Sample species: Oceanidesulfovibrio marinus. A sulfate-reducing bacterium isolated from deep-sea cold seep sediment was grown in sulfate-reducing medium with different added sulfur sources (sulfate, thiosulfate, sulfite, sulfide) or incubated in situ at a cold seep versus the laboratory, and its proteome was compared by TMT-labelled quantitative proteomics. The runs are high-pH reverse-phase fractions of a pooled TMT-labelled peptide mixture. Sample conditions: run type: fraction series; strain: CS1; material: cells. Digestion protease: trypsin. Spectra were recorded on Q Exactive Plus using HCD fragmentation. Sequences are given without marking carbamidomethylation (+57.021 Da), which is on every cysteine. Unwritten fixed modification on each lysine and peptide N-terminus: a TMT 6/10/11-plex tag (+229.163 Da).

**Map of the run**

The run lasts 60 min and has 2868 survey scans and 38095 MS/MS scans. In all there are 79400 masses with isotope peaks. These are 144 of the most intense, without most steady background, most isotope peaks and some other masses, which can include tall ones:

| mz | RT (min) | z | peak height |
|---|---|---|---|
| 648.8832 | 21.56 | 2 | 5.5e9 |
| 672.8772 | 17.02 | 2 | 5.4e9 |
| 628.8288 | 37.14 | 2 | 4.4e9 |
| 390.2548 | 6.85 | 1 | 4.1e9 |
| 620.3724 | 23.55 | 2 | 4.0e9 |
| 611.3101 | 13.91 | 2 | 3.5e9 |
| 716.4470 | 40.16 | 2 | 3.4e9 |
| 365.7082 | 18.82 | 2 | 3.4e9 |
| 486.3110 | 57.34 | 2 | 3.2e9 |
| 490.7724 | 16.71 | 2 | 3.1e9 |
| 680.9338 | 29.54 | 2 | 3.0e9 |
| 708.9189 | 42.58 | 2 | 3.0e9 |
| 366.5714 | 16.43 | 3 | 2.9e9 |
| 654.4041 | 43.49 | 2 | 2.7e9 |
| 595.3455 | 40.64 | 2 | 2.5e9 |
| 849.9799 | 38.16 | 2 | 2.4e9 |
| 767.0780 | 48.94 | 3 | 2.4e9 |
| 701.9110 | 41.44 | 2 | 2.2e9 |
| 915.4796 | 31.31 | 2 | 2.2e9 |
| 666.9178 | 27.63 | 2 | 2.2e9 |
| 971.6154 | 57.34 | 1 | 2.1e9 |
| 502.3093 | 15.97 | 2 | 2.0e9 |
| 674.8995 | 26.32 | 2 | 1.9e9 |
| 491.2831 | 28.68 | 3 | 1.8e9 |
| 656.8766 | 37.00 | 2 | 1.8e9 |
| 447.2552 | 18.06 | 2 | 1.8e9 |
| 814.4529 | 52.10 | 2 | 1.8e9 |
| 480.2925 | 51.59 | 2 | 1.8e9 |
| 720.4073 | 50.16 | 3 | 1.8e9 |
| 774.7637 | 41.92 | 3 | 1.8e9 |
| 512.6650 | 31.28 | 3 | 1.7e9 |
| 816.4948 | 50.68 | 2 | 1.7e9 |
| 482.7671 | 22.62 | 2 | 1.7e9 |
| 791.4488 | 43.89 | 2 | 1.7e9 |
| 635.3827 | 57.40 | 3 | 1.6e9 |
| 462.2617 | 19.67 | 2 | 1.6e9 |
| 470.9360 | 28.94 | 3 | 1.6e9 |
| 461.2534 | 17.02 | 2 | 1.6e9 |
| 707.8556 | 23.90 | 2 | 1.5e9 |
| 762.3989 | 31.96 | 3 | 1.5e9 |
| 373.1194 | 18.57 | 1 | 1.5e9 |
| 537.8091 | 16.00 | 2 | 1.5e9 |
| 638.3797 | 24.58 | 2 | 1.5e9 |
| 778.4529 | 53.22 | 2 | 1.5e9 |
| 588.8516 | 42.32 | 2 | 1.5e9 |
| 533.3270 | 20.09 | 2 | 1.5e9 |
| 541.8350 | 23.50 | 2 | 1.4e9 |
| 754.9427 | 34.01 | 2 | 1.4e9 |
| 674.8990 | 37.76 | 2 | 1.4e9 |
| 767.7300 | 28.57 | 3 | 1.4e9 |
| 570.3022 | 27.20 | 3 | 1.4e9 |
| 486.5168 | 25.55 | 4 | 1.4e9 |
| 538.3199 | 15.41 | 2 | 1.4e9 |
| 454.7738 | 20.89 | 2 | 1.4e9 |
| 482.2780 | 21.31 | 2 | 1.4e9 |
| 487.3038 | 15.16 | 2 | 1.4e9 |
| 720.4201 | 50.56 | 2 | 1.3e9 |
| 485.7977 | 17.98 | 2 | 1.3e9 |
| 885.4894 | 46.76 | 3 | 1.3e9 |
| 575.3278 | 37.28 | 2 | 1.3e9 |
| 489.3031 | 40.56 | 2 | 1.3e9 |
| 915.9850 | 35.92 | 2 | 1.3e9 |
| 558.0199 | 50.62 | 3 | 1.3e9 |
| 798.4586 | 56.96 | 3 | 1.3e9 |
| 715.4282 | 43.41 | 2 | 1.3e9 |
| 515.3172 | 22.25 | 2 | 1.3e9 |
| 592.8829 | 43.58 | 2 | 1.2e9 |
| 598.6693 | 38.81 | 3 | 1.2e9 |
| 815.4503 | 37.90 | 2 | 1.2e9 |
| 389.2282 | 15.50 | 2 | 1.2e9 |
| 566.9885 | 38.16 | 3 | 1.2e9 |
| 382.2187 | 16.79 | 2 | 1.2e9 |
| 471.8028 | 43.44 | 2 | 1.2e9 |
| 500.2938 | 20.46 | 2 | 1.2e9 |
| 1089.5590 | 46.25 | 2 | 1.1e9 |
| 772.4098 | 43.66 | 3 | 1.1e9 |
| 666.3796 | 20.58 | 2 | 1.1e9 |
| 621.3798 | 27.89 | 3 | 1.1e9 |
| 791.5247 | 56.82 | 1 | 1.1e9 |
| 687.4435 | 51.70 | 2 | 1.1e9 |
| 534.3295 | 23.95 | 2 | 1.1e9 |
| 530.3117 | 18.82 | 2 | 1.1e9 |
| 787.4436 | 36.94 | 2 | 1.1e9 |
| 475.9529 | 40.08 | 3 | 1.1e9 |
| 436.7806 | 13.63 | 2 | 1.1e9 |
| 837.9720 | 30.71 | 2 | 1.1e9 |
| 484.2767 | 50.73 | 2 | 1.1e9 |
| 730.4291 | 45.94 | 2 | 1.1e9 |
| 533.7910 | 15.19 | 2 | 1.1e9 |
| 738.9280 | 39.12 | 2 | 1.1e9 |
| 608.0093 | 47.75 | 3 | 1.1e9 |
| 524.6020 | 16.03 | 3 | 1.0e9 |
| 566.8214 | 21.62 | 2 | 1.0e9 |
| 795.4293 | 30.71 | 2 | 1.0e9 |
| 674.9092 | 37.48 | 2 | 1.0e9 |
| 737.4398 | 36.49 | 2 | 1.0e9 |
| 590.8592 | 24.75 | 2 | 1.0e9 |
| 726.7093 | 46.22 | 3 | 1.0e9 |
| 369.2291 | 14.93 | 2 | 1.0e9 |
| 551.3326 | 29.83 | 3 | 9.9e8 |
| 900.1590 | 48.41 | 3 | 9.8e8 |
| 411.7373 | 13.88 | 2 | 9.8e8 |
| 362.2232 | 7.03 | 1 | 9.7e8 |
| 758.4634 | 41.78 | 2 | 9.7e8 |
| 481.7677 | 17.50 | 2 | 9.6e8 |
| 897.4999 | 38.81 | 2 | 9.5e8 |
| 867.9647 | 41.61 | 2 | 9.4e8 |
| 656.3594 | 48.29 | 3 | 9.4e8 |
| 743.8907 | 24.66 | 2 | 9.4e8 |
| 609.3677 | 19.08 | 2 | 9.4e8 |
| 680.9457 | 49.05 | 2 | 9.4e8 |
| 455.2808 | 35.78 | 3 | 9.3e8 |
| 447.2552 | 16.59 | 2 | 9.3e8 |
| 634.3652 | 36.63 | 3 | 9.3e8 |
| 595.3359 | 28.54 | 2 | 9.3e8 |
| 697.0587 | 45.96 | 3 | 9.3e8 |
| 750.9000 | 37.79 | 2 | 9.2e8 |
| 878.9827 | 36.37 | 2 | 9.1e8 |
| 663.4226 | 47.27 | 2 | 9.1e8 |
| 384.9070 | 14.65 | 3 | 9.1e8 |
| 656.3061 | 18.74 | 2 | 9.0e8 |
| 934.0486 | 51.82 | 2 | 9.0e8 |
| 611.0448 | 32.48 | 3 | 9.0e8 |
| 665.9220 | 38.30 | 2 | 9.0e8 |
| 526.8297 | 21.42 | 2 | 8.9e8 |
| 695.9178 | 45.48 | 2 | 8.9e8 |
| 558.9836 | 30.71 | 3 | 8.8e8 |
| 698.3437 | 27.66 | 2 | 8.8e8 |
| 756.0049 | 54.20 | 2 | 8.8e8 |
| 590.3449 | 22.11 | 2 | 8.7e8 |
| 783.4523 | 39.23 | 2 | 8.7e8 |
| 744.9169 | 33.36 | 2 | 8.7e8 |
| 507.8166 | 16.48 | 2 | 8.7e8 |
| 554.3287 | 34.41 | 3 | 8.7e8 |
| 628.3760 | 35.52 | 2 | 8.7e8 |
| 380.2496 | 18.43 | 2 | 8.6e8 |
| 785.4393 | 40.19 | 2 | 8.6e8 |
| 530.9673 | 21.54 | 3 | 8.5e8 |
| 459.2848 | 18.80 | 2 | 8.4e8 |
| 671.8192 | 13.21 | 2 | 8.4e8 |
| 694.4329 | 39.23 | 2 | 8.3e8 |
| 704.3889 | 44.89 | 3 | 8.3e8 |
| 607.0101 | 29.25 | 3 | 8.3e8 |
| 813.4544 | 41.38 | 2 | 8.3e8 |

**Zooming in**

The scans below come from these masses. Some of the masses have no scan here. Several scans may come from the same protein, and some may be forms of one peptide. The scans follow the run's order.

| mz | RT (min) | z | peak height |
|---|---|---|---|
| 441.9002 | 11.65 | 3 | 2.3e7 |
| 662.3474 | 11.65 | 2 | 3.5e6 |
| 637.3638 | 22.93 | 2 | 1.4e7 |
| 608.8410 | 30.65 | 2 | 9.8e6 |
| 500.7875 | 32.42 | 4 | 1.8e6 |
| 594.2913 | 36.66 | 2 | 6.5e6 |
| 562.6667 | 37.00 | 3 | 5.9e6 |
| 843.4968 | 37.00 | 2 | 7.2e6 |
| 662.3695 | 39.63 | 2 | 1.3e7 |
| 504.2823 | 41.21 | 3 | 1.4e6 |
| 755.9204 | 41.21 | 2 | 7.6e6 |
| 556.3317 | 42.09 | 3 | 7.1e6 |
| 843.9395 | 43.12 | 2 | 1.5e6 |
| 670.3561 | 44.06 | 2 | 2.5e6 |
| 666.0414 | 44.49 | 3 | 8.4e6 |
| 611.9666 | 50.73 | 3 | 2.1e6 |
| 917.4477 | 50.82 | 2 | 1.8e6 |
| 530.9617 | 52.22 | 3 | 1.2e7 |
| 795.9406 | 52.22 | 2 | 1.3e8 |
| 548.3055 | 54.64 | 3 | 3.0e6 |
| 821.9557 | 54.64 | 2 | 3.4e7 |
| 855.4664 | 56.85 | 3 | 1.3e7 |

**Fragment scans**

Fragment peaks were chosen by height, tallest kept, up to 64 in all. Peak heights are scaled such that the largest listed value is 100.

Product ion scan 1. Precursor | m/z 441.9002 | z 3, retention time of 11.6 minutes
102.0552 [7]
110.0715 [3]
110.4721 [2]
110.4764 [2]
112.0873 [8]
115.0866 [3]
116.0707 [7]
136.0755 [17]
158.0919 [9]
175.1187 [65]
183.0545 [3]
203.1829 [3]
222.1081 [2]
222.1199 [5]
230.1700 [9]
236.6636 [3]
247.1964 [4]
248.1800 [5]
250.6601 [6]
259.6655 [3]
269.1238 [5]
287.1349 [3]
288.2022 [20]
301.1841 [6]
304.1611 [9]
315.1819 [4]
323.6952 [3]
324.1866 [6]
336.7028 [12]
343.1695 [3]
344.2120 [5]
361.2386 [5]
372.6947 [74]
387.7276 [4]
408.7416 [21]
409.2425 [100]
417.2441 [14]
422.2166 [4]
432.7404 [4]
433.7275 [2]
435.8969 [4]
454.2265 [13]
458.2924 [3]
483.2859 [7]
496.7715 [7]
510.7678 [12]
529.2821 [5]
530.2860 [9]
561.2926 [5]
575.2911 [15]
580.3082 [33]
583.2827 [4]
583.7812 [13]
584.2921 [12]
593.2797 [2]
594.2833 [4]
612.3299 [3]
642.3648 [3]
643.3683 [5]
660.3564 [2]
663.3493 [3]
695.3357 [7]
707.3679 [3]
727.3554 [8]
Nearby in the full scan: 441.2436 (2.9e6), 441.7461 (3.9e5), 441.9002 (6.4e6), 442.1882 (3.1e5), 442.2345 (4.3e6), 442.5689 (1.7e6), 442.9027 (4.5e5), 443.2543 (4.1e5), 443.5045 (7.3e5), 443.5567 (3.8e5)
Candidate: NREDYLER
Conf.: 99%
Identified fragments:
y1 +R 175.1187
y2 +E 304.1611
y3 +L 417.2441
y4 +Y 580.3082
y5 +D 695.3357
b1 +N 344.2120
b2^2+ +R 250.6601
b3^2+ +E 315.1819
b4^2+ +D 372.6947
b5^2+ +Y 454.2265
b6^2+ +L 510.7678
b7^2+ +E 575.2911
y1-NH3 158.0919
y2-NH3 287.1349
b2-NH3 483.2859
b3-NH3 612.3299
b4-NH3 727.3554
p-H2O^3+ 435.8969
imm(E) 102.0552
imm(R-NH3) 112.0873
imm(Y) 136.0755
cleaved tag 230.1700

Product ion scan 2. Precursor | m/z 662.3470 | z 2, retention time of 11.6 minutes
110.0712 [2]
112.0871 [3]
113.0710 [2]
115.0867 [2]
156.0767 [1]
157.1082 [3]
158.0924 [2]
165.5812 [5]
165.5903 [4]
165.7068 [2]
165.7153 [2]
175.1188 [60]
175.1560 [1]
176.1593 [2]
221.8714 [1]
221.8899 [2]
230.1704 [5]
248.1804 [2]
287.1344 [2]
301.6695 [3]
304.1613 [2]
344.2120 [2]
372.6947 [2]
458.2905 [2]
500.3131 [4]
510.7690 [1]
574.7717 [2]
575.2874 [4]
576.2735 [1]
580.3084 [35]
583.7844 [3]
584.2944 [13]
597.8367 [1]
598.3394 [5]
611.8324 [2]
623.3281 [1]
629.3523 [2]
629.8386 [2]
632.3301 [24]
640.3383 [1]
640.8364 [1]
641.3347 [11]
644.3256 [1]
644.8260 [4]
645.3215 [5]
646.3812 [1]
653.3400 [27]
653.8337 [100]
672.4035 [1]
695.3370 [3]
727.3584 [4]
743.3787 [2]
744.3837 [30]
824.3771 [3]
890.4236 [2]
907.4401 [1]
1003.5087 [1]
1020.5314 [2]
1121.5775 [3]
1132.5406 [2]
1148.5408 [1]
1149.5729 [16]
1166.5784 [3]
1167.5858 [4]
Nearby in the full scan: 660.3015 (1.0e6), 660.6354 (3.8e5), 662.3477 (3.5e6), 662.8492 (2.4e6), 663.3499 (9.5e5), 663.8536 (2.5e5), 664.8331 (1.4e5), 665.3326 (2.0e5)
Same neutral mass as scan 1, in a different charge state and at about the same time. Shared peaks include scan 1's b1, b4^2+, b6^2+, b7^2+, y1, y2, y4 and y5.
Candidate: NREDYLER
Conf.: 99%
Identified fragments:
y1 +R 175.1188
y2 +E 304.1613
y4 +YL 580.3084
y5 +D 695.3370
y6 +E 824.3771
b1 +N 344.2120
b2 +R 500.3131
b3 +E 629.3523
b4 +D 744.3837
b4^2+ 372.6947
b5 +Y 907.4401
b6 +L 1020.5314
b6^2+ 510.7690
b7 +E 1149.5729
b7^2+ 575.2874
y1-H2O 157.1082
y1-NH3 158.0924
y2-NH3 287.1344
b4-NH3 727.3584
b5-NH3 890.4236
b6-NH3 1003.5087
b7-NH3 1132.5406
a7 1121.5775
p-H2O^2+ 653.3400
p-NH3^2+ 653.8337
imm(R-NH3) 112.0871
cleaved tag 230.1704

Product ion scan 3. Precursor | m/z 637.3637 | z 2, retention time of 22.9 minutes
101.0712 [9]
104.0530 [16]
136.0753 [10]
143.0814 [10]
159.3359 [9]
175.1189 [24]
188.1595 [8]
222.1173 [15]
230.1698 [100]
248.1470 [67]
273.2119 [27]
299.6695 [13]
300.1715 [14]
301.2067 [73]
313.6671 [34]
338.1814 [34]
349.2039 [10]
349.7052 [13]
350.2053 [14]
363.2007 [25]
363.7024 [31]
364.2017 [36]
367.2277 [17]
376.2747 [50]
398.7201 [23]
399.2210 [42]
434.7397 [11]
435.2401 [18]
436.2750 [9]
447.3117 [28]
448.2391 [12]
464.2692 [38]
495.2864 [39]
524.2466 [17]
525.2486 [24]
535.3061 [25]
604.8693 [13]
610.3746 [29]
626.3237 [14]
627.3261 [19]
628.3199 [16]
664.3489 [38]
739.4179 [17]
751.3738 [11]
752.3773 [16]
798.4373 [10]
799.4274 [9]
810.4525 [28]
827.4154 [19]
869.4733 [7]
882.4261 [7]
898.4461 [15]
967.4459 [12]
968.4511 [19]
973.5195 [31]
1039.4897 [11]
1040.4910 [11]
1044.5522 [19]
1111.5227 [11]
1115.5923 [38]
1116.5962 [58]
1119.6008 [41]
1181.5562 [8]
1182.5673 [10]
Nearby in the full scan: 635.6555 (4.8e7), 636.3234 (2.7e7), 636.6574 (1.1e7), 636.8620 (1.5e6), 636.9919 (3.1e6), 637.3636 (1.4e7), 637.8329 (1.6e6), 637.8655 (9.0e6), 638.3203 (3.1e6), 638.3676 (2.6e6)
Candidate: AYAEYAK
Conf.: 99%
Identified fragments:
y1 +K 376.2747
y2 +A 447.3117
y3 +Y 610.3746
y4 +E 739.4179
y5 +A 810.4525
y6 +Y 973.5195
b1 +A 301.2067
b2 +Y 464.2692
b3 +A 535.3061
b4 +E 664.3489
b5 +Y 827.4154
b6 +A 898.4461
a1 273.2119
a2 436.2750
imm(Y) 136.0753
cleaved tag 230.1698

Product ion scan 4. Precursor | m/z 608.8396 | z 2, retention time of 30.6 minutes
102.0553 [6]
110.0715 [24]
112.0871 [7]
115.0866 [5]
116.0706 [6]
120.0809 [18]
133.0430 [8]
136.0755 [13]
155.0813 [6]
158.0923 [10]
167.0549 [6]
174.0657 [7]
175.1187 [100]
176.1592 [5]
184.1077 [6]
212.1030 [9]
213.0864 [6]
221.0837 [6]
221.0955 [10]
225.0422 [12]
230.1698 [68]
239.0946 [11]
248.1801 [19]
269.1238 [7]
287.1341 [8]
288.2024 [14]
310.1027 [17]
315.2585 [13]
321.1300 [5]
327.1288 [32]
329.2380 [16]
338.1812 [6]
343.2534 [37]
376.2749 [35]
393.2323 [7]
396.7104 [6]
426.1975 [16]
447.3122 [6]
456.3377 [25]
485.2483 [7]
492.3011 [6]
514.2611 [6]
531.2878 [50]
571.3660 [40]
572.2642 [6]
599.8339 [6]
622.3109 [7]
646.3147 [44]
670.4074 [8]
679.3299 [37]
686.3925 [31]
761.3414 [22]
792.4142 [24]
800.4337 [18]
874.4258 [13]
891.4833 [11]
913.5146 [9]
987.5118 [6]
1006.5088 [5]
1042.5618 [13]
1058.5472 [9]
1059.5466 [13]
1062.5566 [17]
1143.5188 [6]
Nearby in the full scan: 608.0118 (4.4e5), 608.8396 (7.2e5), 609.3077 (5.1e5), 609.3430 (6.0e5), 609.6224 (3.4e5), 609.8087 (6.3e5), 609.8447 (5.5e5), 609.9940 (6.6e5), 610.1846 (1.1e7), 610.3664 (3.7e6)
Candidate: LIN[Deamidated]DNLER
Conf.: 99%
Identified fragments:
y1 +R 175.1187
y4 +NLE 531.2878
y5 +D 646.3147
y6 +N[Deamidated] 761.3414
y7 +I 874.4258
b1 +L 343.2534
b2 +I 456.3377
b3 +N[Deamidated] 571.3660
b4 +D 686.3925
b5 +N 800.4337
b6 +L 913.5146
b7 +E 1042.5618
y1-NH3 158.0923
y2-NH3 287.1341
y4-NH3 514.2611
a1 315.2585
p-H2O^2+ 599.8339
imm(E) 102.0553
imm(R-NH3) 112.0871
cleaved tag 230.1698

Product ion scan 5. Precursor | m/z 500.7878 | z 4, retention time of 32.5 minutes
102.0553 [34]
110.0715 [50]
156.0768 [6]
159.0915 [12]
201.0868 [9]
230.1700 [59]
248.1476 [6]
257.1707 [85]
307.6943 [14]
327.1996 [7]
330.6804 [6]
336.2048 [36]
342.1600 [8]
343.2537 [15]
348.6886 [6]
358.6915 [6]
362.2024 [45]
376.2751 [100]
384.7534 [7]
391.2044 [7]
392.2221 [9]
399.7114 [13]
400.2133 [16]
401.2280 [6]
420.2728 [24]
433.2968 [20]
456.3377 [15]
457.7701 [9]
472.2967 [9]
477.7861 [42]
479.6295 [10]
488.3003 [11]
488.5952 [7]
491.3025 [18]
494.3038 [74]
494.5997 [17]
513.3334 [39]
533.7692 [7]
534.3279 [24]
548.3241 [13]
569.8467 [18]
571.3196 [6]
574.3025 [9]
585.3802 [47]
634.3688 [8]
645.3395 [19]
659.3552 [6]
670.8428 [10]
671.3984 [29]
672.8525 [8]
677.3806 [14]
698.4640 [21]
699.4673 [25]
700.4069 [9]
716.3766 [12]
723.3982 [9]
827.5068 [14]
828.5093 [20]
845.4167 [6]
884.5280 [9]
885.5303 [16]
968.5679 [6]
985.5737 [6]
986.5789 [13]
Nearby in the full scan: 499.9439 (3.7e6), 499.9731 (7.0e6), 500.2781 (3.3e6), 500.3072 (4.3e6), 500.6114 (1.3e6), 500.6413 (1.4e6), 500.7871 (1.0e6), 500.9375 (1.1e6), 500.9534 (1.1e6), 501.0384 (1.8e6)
Candidate: no peptide assigned

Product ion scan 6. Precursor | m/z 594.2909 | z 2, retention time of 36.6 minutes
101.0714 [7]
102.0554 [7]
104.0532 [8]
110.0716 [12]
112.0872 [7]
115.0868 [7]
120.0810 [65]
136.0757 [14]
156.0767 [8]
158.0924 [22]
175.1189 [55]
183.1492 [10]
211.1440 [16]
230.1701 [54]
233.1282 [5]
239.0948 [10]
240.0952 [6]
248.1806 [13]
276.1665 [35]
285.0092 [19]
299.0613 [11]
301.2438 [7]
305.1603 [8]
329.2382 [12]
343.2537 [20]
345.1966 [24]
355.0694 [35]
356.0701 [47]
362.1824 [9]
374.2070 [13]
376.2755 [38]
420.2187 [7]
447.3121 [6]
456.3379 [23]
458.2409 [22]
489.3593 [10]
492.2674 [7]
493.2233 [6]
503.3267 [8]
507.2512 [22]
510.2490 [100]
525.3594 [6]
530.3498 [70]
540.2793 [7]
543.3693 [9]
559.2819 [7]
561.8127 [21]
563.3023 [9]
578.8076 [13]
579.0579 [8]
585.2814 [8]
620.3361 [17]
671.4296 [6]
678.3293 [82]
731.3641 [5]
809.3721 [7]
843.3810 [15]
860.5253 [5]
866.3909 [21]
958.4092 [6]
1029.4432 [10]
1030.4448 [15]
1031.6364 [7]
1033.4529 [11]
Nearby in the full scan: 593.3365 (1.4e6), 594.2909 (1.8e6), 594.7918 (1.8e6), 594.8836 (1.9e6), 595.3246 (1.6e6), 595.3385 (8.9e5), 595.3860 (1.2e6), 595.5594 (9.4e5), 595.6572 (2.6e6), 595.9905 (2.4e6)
Candidate: DFADMGFR
Conf.: 99%
Identified fragments:
y1 +R 175.1189
y4 +MGF 510.2490
y7 +FAD 843.3810
b1 +D 345.1966
b2 +F 492.2674
b3 +A 563.3023
b4 +D 678.3293
b5 +M 809.3721
b6 +G 866.3909
y1-NH3 158.0924
y2-NH3 305.1603
y3-NH3 362.1824
y4-NH3 493.2233
p-H2O^2+ 585.2814
imm(M) 104.0532
imm(R-NH3) 112.0872
imm(F) 120.0810
cleaved tag 230.1701

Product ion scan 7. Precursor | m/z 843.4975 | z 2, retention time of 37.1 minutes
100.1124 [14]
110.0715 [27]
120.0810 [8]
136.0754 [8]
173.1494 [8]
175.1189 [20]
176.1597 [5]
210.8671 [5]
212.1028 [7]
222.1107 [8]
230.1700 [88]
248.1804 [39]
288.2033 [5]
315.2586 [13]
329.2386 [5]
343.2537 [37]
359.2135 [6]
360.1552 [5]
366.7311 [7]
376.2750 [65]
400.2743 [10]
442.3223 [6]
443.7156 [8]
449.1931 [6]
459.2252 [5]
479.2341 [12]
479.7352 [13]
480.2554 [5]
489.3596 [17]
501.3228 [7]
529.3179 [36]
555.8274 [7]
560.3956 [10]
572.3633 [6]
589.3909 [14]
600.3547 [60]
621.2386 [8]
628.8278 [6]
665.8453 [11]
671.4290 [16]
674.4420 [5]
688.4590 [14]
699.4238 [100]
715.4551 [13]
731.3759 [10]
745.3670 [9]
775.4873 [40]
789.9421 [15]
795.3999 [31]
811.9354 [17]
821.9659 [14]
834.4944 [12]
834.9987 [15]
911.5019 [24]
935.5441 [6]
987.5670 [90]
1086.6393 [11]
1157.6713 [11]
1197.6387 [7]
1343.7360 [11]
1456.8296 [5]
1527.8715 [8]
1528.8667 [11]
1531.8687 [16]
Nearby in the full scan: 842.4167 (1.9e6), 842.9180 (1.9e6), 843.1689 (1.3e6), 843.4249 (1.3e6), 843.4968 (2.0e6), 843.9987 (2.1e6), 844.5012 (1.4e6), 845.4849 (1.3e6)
Candidate: LGEAVPDTNALK
Conf.: 99%
Identified fragments:
y1 +K 376.2750
y2 +L 489.3596
y3 +A 560.3956
y4 +N 674.4420
y5 +T 775.4873
y7 +PD 987.5670
y8 +V 1086.6393
y9 +A 1157.6713
y11 +GE 1343.7360
b1 +L 343.2537
b2 +G 400.2743
b3 +E 529.3179
b4 +A 600.3547
b5 +V 699.4238
b7 +PD 911.5019
b10 +TNA 1197.6387
a1 315.2586
a3 501.3228
a4 572.3633
a5 671.4290
p-H2O^2+ 834.4944
cleaved tag 230.1700
p-H2O^2+ isotope 834.9987

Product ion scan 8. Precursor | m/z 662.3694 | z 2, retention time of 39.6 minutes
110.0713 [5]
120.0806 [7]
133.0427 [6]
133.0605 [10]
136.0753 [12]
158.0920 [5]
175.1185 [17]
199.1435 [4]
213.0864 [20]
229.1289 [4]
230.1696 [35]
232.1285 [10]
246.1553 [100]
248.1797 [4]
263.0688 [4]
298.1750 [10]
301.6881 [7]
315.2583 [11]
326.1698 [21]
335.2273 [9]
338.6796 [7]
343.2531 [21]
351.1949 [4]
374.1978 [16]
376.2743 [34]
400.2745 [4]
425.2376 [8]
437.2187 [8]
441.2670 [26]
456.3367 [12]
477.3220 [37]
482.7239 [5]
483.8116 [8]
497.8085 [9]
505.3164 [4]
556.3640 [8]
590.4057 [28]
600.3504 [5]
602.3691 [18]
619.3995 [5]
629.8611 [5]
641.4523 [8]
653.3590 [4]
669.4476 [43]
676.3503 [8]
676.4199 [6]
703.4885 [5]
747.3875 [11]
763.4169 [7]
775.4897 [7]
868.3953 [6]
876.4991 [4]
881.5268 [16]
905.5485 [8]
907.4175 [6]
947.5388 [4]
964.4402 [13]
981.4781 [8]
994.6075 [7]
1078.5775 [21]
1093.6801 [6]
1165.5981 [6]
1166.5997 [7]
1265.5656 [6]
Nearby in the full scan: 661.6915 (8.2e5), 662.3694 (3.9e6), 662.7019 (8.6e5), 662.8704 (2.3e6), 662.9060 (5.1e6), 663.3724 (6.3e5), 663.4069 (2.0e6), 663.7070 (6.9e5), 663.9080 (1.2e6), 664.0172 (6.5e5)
Candidate: IIYGVMGDAR
Conf.: 99%
Identified fragments:
y1 +R 175.1185
y2 +A 246.1553
y8 868.3953
y9 +I 981.4781
b1 +I 343.2531
b2 +I 456.3367
b3 +Y 619.3995
b4 +G 676.4199
b5 +V 775.4897
b8 +MGD 1078.5775
y1-NH3 158.0920
y2-NH3 229.1289
a1 315.2583
p-H2O^2+ 653.3590
imm(Y) 136.0753
cleaved tag 230.1696
Probable co-eluting peptide: IQEYLAAM[Oxidation]DTPEK (3+, m/z 661.69): y1 376.2743, y2 505.3164, b3 600.3504, y3 602.3691, b4 763.4169, b5 876.4991, b6 947.5388

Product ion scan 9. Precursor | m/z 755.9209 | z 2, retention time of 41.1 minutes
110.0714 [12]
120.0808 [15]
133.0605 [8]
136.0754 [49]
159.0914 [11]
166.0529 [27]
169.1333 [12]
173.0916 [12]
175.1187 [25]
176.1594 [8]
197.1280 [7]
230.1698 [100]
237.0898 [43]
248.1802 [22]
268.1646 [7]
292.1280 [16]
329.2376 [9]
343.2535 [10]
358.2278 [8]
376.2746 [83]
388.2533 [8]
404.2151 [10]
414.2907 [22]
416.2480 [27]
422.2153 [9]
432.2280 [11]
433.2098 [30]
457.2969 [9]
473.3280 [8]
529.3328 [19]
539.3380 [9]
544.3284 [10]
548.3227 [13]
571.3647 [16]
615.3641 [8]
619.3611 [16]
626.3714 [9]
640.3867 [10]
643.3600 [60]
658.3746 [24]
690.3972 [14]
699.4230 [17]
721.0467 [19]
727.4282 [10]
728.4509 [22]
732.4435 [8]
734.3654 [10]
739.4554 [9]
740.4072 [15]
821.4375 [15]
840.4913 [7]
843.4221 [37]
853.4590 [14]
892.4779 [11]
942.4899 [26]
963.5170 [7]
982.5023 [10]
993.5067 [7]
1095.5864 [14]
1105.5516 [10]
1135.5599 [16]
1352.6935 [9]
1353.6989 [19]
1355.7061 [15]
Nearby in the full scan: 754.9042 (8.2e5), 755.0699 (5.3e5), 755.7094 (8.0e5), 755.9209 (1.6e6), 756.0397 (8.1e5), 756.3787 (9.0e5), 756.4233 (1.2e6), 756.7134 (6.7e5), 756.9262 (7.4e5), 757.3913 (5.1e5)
Candidate: WLEYAAGDK
Conf.: 99%
Identified fragments:
y1 +K 376.2746
y3 +GD 548.3227
y4 +A 619.3611
y5 +A 690.3972
y6 +Y 853.4590
y7 +E 982.5023
y8 +L 1095.5864
b1 +W 416.2480
b2 +L 529.3328
b3 +E 658.3746
b4 +Y 821.4375
b5 +A 892.4779
b6 +A 963.5170
b8 +GD 1135.5599
a1 388.2533
imm(Y) 136.0754
imm(W) 159.0914
cleaved tag 230.1698

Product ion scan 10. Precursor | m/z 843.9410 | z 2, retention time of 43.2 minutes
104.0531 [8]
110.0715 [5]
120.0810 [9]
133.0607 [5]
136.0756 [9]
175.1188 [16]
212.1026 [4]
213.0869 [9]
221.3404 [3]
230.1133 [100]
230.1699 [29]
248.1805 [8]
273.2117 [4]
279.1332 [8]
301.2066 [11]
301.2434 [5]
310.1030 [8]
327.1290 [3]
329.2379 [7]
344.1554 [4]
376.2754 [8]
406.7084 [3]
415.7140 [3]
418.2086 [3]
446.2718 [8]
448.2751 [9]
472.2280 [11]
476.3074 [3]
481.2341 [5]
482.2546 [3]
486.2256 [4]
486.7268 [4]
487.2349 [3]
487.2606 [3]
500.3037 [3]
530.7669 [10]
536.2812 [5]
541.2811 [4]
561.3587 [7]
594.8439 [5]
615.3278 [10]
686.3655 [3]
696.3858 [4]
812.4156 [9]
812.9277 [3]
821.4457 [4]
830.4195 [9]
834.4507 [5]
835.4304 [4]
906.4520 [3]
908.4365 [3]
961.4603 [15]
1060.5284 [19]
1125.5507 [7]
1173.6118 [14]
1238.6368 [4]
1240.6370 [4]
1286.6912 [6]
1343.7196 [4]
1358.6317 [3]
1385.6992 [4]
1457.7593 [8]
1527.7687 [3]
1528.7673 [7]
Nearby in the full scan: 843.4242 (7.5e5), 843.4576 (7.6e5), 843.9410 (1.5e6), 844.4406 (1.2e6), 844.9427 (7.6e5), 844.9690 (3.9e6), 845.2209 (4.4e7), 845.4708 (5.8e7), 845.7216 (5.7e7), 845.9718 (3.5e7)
Candidate: VFVYGFEEQPSR
Conf.: 90%
Identified fragments:
y1 +R 175.1188
y4 +QPS 487.2606
y11 1358.6317
b1 +V 329.2379
b2 +F 476.3074
a1 301.2434
p-NH3^2+ 835.4304
imm(F) 120.0810
imm(Y) 136.0756
cleaved tag 230.1699

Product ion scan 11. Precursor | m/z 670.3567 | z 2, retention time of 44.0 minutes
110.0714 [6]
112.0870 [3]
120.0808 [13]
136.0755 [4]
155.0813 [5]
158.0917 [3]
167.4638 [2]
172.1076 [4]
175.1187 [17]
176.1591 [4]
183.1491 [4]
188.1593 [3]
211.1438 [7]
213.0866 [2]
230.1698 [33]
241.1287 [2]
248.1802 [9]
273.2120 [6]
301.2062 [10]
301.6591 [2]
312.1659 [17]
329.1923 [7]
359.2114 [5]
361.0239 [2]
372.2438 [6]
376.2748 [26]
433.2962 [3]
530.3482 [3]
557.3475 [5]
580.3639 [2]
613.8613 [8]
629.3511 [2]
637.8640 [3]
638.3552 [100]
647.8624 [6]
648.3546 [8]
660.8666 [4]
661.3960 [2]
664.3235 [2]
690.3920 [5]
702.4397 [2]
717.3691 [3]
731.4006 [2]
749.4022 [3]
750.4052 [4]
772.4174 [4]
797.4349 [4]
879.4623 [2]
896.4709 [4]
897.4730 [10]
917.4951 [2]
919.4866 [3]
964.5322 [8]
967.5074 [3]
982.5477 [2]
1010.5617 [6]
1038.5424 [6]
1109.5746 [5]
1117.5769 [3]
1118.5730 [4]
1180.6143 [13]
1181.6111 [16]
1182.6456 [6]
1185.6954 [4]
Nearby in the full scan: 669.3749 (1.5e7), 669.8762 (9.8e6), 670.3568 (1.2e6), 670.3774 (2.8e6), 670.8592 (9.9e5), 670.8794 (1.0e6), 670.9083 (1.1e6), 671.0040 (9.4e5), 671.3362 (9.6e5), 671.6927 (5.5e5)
Candidate: EWINFVM[Oxidation]R
Conf.: 60%
Identified fragments:
y1 +R 175.1187
b1 +E 359.2114
b4 +WIN 772.4174
b5 +F 919.4866
y1-NH3 158.0917
y7-CH4SO 917.4951
p-CH4SO^2+ 638.3552
imm(R-NH3) 112.0870
imm(F) 120.0808
cleaved tag 230.1698
Probable co-eluting peptide: AAFETFLPGR (2+, m/z 669.37): y3 329.1923, b2 372.2438, b4 648.3546, y6 690.3920, b5 749.4022, b6 896.4709

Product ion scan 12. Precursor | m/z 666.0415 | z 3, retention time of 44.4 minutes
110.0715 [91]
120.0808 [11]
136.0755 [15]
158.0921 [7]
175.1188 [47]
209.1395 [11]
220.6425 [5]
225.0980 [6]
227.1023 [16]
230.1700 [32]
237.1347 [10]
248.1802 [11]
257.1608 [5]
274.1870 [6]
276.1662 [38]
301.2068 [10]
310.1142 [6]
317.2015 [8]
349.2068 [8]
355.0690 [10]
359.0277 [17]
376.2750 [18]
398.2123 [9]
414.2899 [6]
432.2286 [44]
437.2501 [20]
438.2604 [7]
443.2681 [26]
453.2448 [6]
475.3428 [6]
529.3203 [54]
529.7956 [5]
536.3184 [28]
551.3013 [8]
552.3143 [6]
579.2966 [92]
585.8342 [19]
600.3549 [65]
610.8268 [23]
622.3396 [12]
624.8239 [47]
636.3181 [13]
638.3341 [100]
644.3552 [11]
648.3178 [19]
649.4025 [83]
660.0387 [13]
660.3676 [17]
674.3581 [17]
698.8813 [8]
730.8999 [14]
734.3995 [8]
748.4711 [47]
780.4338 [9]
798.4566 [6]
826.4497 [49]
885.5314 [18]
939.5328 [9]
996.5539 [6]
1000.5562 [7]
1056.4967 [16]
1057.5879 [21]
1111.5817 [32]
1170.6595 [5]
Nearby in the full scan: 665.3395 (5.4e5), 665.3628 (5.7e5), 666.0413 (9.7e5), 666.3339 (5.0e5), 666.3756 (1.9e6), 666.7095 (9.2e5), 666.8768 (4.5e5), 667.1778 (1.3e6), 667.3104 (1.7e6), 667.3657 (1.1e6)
Candidate: ALDAPELGDHVLVYVR
Conf.: 99%
Identified fragments:
y1 +R 175.1188
y2 +V 274.1870
y3 +Y 437.2501
y4 +V 536.3184
y5 +L 649.4025
y6 +V 748.4711
y7 +H 885.5314
y7^2+ 443.2681
y8 +D 1000.5562
y10 +LG 1170.6595
y10^2+ 585.8342
y12^2+ +PE 698.8813
y13^2+ +A 734.3995
b1 +A 301.2068
b2 +L 414.2899
b3 +D 529.3203
b4 +A 600.3549
b6 +PE 826.4497
b7 +L 939.5328
b8 +G 996.5539
b9 +D 1111.5817
b10^2+ +H 624.8239
b11^2+ +V 674.3581
b12^2+ +L 730.8999
b13^2+ +V 780.4338
y1-NH3 158.0921
y2-NH3 257.1608
a6 798.4566
p-H2O^3+ 660.0387
p-NH3^3+ 660.3676
internal HV-CO 209.1395
internal PE 227.1023
internal HV 237.1347
internal GDH 310.1142
imm(H) 110.0715
imm(Y) 136.0755
cleaved tag 230.1700

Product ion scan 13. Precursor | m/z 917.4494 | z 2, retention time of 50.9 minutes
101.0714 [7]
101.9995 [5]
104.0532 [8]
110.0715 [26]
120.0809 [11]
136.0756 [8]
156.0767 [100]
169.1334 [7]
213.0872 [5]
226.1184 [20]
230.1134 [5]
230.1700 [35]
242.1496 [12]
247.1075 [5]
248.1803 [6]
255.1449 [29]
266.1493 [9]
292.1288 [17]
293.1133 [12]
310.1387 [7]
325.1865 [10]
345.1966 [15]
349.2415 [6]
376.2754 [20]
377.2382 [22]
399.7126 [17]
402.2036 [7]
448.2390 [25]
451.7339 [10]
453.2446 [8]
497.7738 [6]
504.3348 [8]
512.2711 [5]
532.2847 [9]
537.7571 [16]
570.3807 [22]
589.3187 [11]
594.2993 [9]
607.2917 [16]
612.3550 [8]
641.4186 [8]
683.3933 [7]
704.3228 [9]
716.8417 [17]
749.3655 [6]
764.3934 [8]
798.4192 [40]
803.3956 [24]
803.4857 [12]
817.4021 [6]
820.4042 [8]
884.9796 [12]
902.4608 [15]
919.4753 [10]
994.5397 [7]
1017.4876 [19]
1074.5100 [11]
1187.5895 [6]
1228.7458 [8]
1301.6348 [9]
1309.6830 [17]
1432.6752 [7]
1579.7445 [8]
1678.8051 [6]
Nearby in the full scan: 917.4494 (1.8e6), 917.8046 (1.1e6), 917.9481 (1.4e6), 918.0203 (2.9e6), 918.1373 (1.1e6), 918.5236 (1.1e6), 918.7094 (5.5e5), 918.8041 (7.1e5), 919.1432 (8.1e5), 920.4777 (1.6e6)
Candidate: DAGCAVVDGLNMFVH
Conf.: 99%
Identified fragments:
y1 +H 156.0767
y2 +V 255.1449
y7 817.4021
b1 +D 345.1966
b5 704.3228
b6 +V 803.3956
b7 +V 902.4608
b8 +D 1017.4876
b9 +G 1074.5100
b10 +L 1187.5895
b11 +N 1301.6348
b12 +M 1432.6752
b13 +F 1579.7445
b14 +V 1678.8051
imm(M) 104.0532
imm(H) 110.0715
imm(F) 120.0809
cleaved tag 230.1700

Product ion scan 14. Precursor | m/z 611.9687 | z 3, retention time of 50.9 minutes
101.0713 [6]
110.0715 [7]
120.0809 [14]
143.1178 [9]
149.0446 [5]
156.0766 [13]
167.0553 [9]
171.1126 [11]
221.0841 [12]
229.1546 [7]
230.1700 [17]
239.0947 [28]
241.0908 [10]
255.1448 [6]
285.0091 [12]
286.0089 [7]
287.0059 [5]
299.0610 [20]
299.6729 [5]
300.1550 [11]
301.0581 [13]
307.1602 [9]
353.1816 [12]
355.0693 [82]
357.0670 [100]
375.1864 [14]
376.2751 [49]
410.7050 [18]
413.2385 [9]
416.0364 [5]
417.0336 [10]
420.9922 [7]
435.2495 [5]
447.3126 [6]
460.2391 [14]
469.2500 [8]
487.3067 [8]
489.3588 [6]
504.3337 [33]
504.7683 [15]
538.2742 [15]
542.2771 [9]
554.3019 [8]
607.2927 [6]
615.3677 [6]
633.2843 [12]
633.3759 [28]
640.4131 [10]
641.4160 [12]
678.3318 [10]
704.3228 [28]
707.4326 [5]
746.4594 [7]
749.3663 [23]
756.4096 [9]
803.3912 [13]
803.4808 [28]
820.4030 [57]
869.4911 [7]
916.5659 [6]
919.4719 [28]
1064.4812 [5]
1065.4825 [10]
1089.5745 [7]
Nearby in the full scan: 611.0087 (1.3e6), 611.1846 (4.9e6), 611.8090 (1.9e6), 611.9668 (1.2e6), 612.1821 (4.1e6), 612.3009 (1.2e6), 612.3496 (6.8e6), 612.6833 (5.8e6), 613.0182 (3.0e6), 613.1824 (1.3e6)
The same neutral mass as scan 13, in a different charge state and at about the same time. Recurring here: that scan's b5, b6, y1 and y2.
Candidate: DAGCAVVDGLNMFVH
Conf.: 60%
Identified fragments:
y1 +H 156.0766
y2 +V 255.1448
b4 633.2843
b5 +A 704.3228
b6 +V 803.3912
imm(H) 110.0715
imm(F) 120.0809
cleaved tag 230.1700

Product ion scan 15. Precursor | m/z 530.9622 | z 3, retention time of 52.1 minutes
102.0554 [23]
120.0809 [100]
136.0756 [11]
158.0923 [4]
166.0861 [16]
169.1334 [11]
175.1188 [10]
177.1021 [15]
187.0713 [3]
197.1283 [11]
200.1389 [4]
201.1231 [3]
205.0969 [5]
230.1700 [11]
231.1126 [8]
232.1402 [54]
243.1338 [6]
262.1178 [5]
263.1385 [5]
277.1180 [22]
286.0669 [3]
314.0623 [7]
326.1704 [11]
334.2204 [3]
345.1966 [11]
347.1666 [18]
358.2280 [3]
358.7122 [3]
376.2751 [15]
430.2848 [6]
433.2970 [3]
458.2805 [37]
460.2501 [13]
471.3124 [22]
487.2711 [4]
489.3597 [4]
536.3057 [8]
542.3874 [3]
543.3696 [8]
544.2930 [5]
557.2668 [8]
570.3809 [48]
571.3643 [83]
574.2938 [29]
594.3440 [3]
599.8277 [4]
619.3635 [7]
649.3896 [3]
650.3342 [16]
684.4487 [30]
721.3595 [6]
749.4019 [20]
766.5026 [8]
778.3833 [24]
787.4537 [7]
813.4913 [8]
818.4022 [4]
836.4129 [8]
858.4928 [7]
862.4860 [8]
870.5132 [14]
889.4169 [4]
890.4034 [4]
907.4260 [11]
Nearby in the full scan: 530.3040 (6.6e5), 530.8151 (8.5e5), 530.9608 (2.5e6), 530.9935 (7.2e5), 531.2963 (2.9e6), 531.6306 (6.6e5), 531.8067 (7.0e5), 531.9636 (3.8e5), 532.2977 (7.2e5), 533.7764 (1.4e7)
Candidate: DLLLEGFNLDGR
Conf.: 99%
Identified fragments:
y1 +R 175.1188
y2 +G 232.1402
y3 +D 347.1666
y4 +L 460.2501
y5 +N 574.2938
y6 +F 721.3595
y7 +G 778.3833
y8 +E 907.4260
b1 +D 345.1966
b2 +L 458.2805
b3 +L 571.3643
b4 +L 684.4487
b5 +E 813.4913
b6 +G 870.5132
y1-NH3 158.0923
y5-NH3 557.2668
y8-H2O 889.4169
y8-NH3 890.4034
a2 430.2848
a3 543.3696
internal GF-CO 177.1021
internal EG 187.0713
internal GF 205.0969
internal LE 243.1338
internal FN 262.1178
imm(E) 102.0554
imm(F) 120.0809
cleaved tag 230.1700

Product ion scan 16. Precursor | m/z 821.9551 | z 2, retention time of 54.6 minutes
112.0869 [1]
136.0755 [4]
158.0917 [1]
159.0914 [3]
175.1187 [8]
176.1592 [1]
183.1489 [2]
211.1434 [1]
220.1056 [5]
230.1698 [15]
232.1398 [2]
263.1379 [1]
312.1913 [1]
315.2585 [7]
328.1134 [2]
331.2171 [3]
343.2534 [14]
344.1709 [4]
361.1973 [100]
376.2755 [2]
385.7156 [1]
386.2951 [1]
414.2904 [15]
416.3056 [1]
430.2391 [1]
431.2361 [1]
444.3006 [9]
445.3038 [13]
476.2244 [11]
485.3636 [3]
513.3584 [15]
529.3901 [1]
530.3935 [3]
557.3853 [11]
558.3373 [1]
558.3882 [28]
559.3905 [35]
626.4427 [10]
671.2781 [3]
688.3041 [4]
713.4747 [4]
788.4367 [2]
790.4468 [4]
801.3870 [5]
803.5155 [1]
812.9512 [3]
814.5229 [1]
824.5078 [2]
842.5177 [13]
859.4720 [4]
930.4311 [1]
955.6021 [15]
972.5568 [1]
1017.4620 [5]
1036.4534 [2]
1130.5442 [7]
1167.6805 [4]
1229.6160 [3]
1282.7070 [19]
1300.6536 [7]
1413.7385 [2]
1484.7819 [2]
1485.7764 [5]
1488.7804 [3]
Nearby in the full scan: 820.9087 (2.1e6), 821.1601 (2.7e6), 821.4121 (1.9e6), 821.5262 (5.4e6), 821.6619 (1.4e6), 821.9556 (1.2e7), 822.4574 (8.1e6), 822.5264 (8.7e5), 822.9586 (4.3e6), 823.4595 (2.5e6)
Candidate: LAVLSELPDDWR
Conf.: 99%
Identified fragments:
y1 +R 175.1187
y2 +W 361.1973
y3 +D 476.2244
y5 +PD 688.3041
y6 +L 801.3870
y7 +E 930.4311
y8 +S 1017.4620
y9 +L 1130.5442
y10 +V 1229.6160
y11 +A 1300.6536
b1 +L 343.2534
b2 +A 414.2904
b3 +V 513.3584
b4 +L 626.4427
b5 +S 713.4747
b6 +E 842.5177
b7 +L 955.6021
b9 +PD 1167.6805
b10 +D 1282.7070
y1-NH3 158.0917
y2-NH3 344.1709
y5-NH3 671.2781
b6-H2O 824.5078
a1 315.2585
a2 386.2951
a3 485.3636
a6 814.5229
p-H2O^2+ 812.9512
internal LP-CO 183.1489
internal LP 211.1434
internal PDD 328.1134
imm(R-NH3) 112.0869
imm(W) 159.0914
cleaved tag 230.1698

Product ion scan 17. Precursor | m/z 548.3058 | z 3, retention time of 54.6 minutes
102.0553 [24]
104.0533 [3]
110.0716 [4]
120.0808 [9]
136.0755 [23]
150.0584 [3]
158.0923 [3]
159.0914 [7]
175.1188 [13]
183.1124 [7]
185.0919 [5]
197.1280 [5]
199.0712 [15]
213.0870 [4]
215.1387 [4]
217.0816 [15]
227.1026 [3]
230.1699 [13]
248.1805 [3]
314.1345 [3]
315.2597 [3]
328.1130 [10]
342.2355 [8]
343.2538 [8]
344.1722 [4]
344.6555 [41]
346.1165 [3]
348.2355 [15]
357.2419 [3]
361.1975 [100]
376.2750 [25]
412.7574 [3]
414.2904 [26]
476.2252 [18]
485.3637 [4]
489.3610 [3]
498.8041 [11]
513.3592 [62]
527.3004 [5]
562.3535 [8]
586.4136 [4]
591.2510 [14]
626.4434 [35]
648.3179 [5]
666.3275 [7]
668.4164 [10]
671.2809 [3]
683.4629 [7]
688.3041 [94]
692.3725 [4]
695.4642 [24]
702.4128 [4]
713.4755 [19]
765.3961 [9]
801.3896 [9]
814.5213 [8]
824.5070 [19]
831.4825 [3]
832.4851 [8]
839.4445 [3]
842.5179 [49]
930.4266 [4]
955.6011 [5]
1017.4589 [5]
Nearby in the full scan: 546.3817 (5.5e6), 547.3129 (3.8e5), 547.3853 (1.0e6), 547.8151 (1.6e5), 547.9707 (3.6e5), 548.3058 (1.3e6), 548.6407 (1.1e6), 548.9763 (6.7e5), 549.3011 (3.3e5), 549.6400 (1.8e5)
Same neutral mass as scan 16, at another charge and at about the same time. Shared peaks include that scan's b7, y1, y2, y3, y5, y6, y7 and y8.
Candidate: LAVLSELPDDWR
Conf.: 99%
Identified fragments:
y1 +R 175.1188
y2 +W 361.1975
y3 +D 476.2252
y4 +D 591.2510
y5 +P 688.3041
y5^2+ 344.6555
y6 +L 801.3896
y7 +E 930.4266
y8 +S 1017.4589
b1 +L 343.2538
b2 +A 414.2904
b3 +V 513.3592
b4 +L 626.4434
b5 +S 713.4755
b6 +E 842.5179
b7 +L 955.6011
y1-NH3 158.0923
y2-NH3 344.1722
y5-NH3 671.2809
b5-H2O 695.4642
b6-H2O 824.5070
a1 315.2597
a3 485.3637
a6 814.5213
internal PD-CO 185.0919
internal SE-H2O 199.0712
internal PD 213.0870
internal SE 217.0816
internal PDD 328.1130
imm(E) 102.0553
imm(W) 159.0914
cleaved tag 230.1699

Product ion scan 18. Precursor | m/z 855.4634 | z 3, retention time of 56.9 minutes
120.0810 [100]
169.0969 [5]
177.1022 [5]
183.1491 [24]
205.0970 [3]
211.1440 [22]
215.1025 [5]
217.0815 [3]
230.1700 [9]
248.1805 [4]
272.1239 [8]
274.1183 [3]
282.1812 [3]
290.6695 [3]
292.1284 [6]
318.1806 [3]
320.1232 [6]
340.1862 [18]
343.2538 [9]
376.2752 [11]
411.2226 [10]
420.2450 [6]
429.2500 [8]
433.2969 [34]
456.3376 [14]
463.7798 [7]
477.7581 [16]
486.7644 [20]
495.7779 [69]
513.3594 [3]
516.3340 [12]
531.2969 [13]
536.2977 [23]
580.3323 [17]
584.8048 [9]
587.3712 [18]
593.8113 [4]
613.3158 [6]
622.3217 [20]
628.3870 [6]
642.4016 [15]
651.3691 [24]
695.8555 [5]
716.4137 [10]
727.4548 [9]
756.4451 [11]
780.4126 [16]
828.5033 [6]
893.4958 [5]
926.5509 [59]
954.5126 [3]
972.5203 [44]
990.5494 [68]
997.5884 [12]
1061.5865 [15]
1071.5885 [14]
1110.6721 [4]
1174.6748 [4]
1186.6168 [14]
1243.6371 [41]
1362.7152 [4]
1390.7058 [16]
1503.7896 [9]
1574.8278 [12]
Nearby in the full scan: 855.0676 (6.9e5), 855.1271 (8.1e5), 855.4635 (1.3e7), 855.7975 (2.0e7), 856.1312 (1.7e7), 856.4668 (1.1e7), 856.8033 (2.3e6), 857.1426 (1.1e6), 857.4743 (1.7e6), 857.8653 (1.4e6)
Candidate: LLGENTDVDGFLAPLEAM[Oxidation]GK
Conf.: 99%
Identified fragments:
y1 +K 376.2752
y2 +G 433.2969
y3 +M[Oxidation] 580.3323
y3^2+ 290.6695
y4 +A 651.3691
y5 +E 780.4126
y6 +L 893.4958
y7 +P 990.5494
y7^2+ 495.7779
y8 +A 1061.5865
y8^2+ 531.2969
y9 +L 1174.6748
b1 +L 343.2538
b2 +L 456.3376
b3 +G 513.3594
b4 +E 642.4016
b5 +N 756.4451
b7 +TD 972.5203
b8 +V 1071.5885
b9 +D 1186.6168
b10 +G 1243.6371
b11 +F 1390.7058
b12 +L 1503.7896
b13 +A 1574.8278
y3-CH4SO 516.3340
y4-CH4SO 587.3712
y5-CH4SO 716.4137
y7-CH4SO 926.5509
y7-CH4SO^2+ 463.7798
y8-CH4SO 997.5884
y9-CH4SO 1110.6721
b7-H2O 954.5126
a11 1362.7152
internal AP 169.0969
internal GF-CO 177.1022
internal PL-CO 183.1491
internal GF 205.0970
internal PL 211.1440
internal DV 215.1025
internal TD 217.0815
internal VDG 272.1239
internal LAP 282.1812
internal GFL 318.1806
internal DGF 320.1232
internal PLE 340.1862
internal APLE 411.2226
internal FLAP 429.2500
imm(F) 120.0810
cleaved tag 230.1700

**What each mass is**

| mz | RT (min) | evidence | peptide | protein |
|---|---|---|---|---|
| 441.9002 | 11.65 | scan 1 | NREDYLER | treY |
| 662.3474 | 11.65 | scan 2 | NREDYLER | treY |
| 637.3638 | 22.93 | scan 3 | AYAEYAK | ispE |
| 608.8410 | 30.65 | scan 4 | LIN[Deamidated]DNLER | Ribonucleoside triphosphate reductase (A0ABX6NJY1) |
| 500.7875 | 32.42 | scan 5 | not assigned | - |
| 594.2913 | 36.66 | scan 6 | DFADMGFR | UDP:flavonoid glycosyltransferase YjiC, YdhE family (A0ABX6NDK3) |
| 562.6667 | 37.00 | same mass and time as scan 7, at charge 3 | LGEAVPDTNALK | Ribonucleoside triphosphate reductase (A0ABX6NJY1) |
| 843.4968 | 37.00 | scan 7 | LGEAVPDTNALK | Ribonucleoside triphosphate reductase (A0ABX6NJY1) |
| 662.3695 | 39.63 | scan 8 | IIYGVMGDAR | UDP:flavonoid glycosyltransferase YjiC, YdhE family (A0ABX6NDK3) |
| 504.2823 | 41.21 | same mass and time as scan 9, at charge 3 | WLEYAAGDK | ispE |
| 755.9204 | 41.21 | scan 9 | WLEYAAGDK | ispE |
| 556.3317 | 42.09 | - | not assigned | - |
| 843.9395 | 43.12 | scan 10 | VFVYGFEEQPSR | UDP:flavonoid glycosyltransferase YjiC, YdhE family (A0ABX6NDK3) |
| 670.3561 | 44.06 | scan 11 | EWINFVM[Oxidation]R (uncertain) | treY, if the peptide is right |
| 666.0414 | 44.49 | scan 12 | ALDAPELGDHVLVYVR | UDP:flavonoid glycosyltransferase YjiC, YdhE family (A0ABX6NDK3) |
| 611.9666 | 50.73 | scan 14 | DAGCAVVDGLNMFVH (uncertain) | aroE, if the peptide is right |
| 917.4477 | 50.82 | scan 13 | DAGCAVVDGLNMFVH | aroE |
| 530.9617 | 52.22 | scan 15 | DLLLEGFNLDGR | Ribonucleoside triphosphate reductase (A0ABX6NJY1) |
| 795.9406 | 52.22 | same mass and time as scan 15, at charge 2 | DLLLEGFNLDGR | Ribonucleoside triphosphate reductase (A0ABX6NJY1) |
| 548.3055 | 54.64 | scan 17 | LAVLSELPDDWR | treY |
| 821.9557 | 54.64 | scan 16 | LAVLSELPDDWR | treY |
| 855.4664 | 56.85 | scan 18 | LLGENTDVDGFLAPLEAM[Oxidation]GK | aroE |

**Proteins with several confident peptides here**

- Scans 1, 2, 16 and 17: 2 peptides of Malto-oligosyltrehalose synthase (treY, A0ABX6NFD4). These scans cover residues 615-626 and 672-679 of its 934 residues. Scan 11 may belong here too.
- Scans 3 and 9: 2 peptides of 4-diphosphocytidyl-2-C-methyl-D-erythritol kinase (ispE, A0ABX6NDJ1). These scans cover residues 79-85 and 120-128 of its 301 residues.
- Scans 4, 7 and 15: 3 peptides of Ribonucleoside triphosphate reductase (E8L03_16020, A0ABX6NJY1). These scans cover residues 179-190, 444-451 and 593-604 of its 688 residues.
- Scans 6, 8, 10 and 12: 4 peptides of UDP:flavonoid glycosyltransferase YjiC, YdhE family (E8L03_05545, A0ABX6NDK3). These scans cover residues 4-13, 45-52, 192-207 and 225-236 of its 349 residues.
- Scans 13 and 18: 2 peptides of Shikimate dehydrogenase (NADP(+)) (aroE, A0ABX6NK50). These scans cover residues 106-125 and 236-250 of its 279 residues. Scan 14 may belong here too.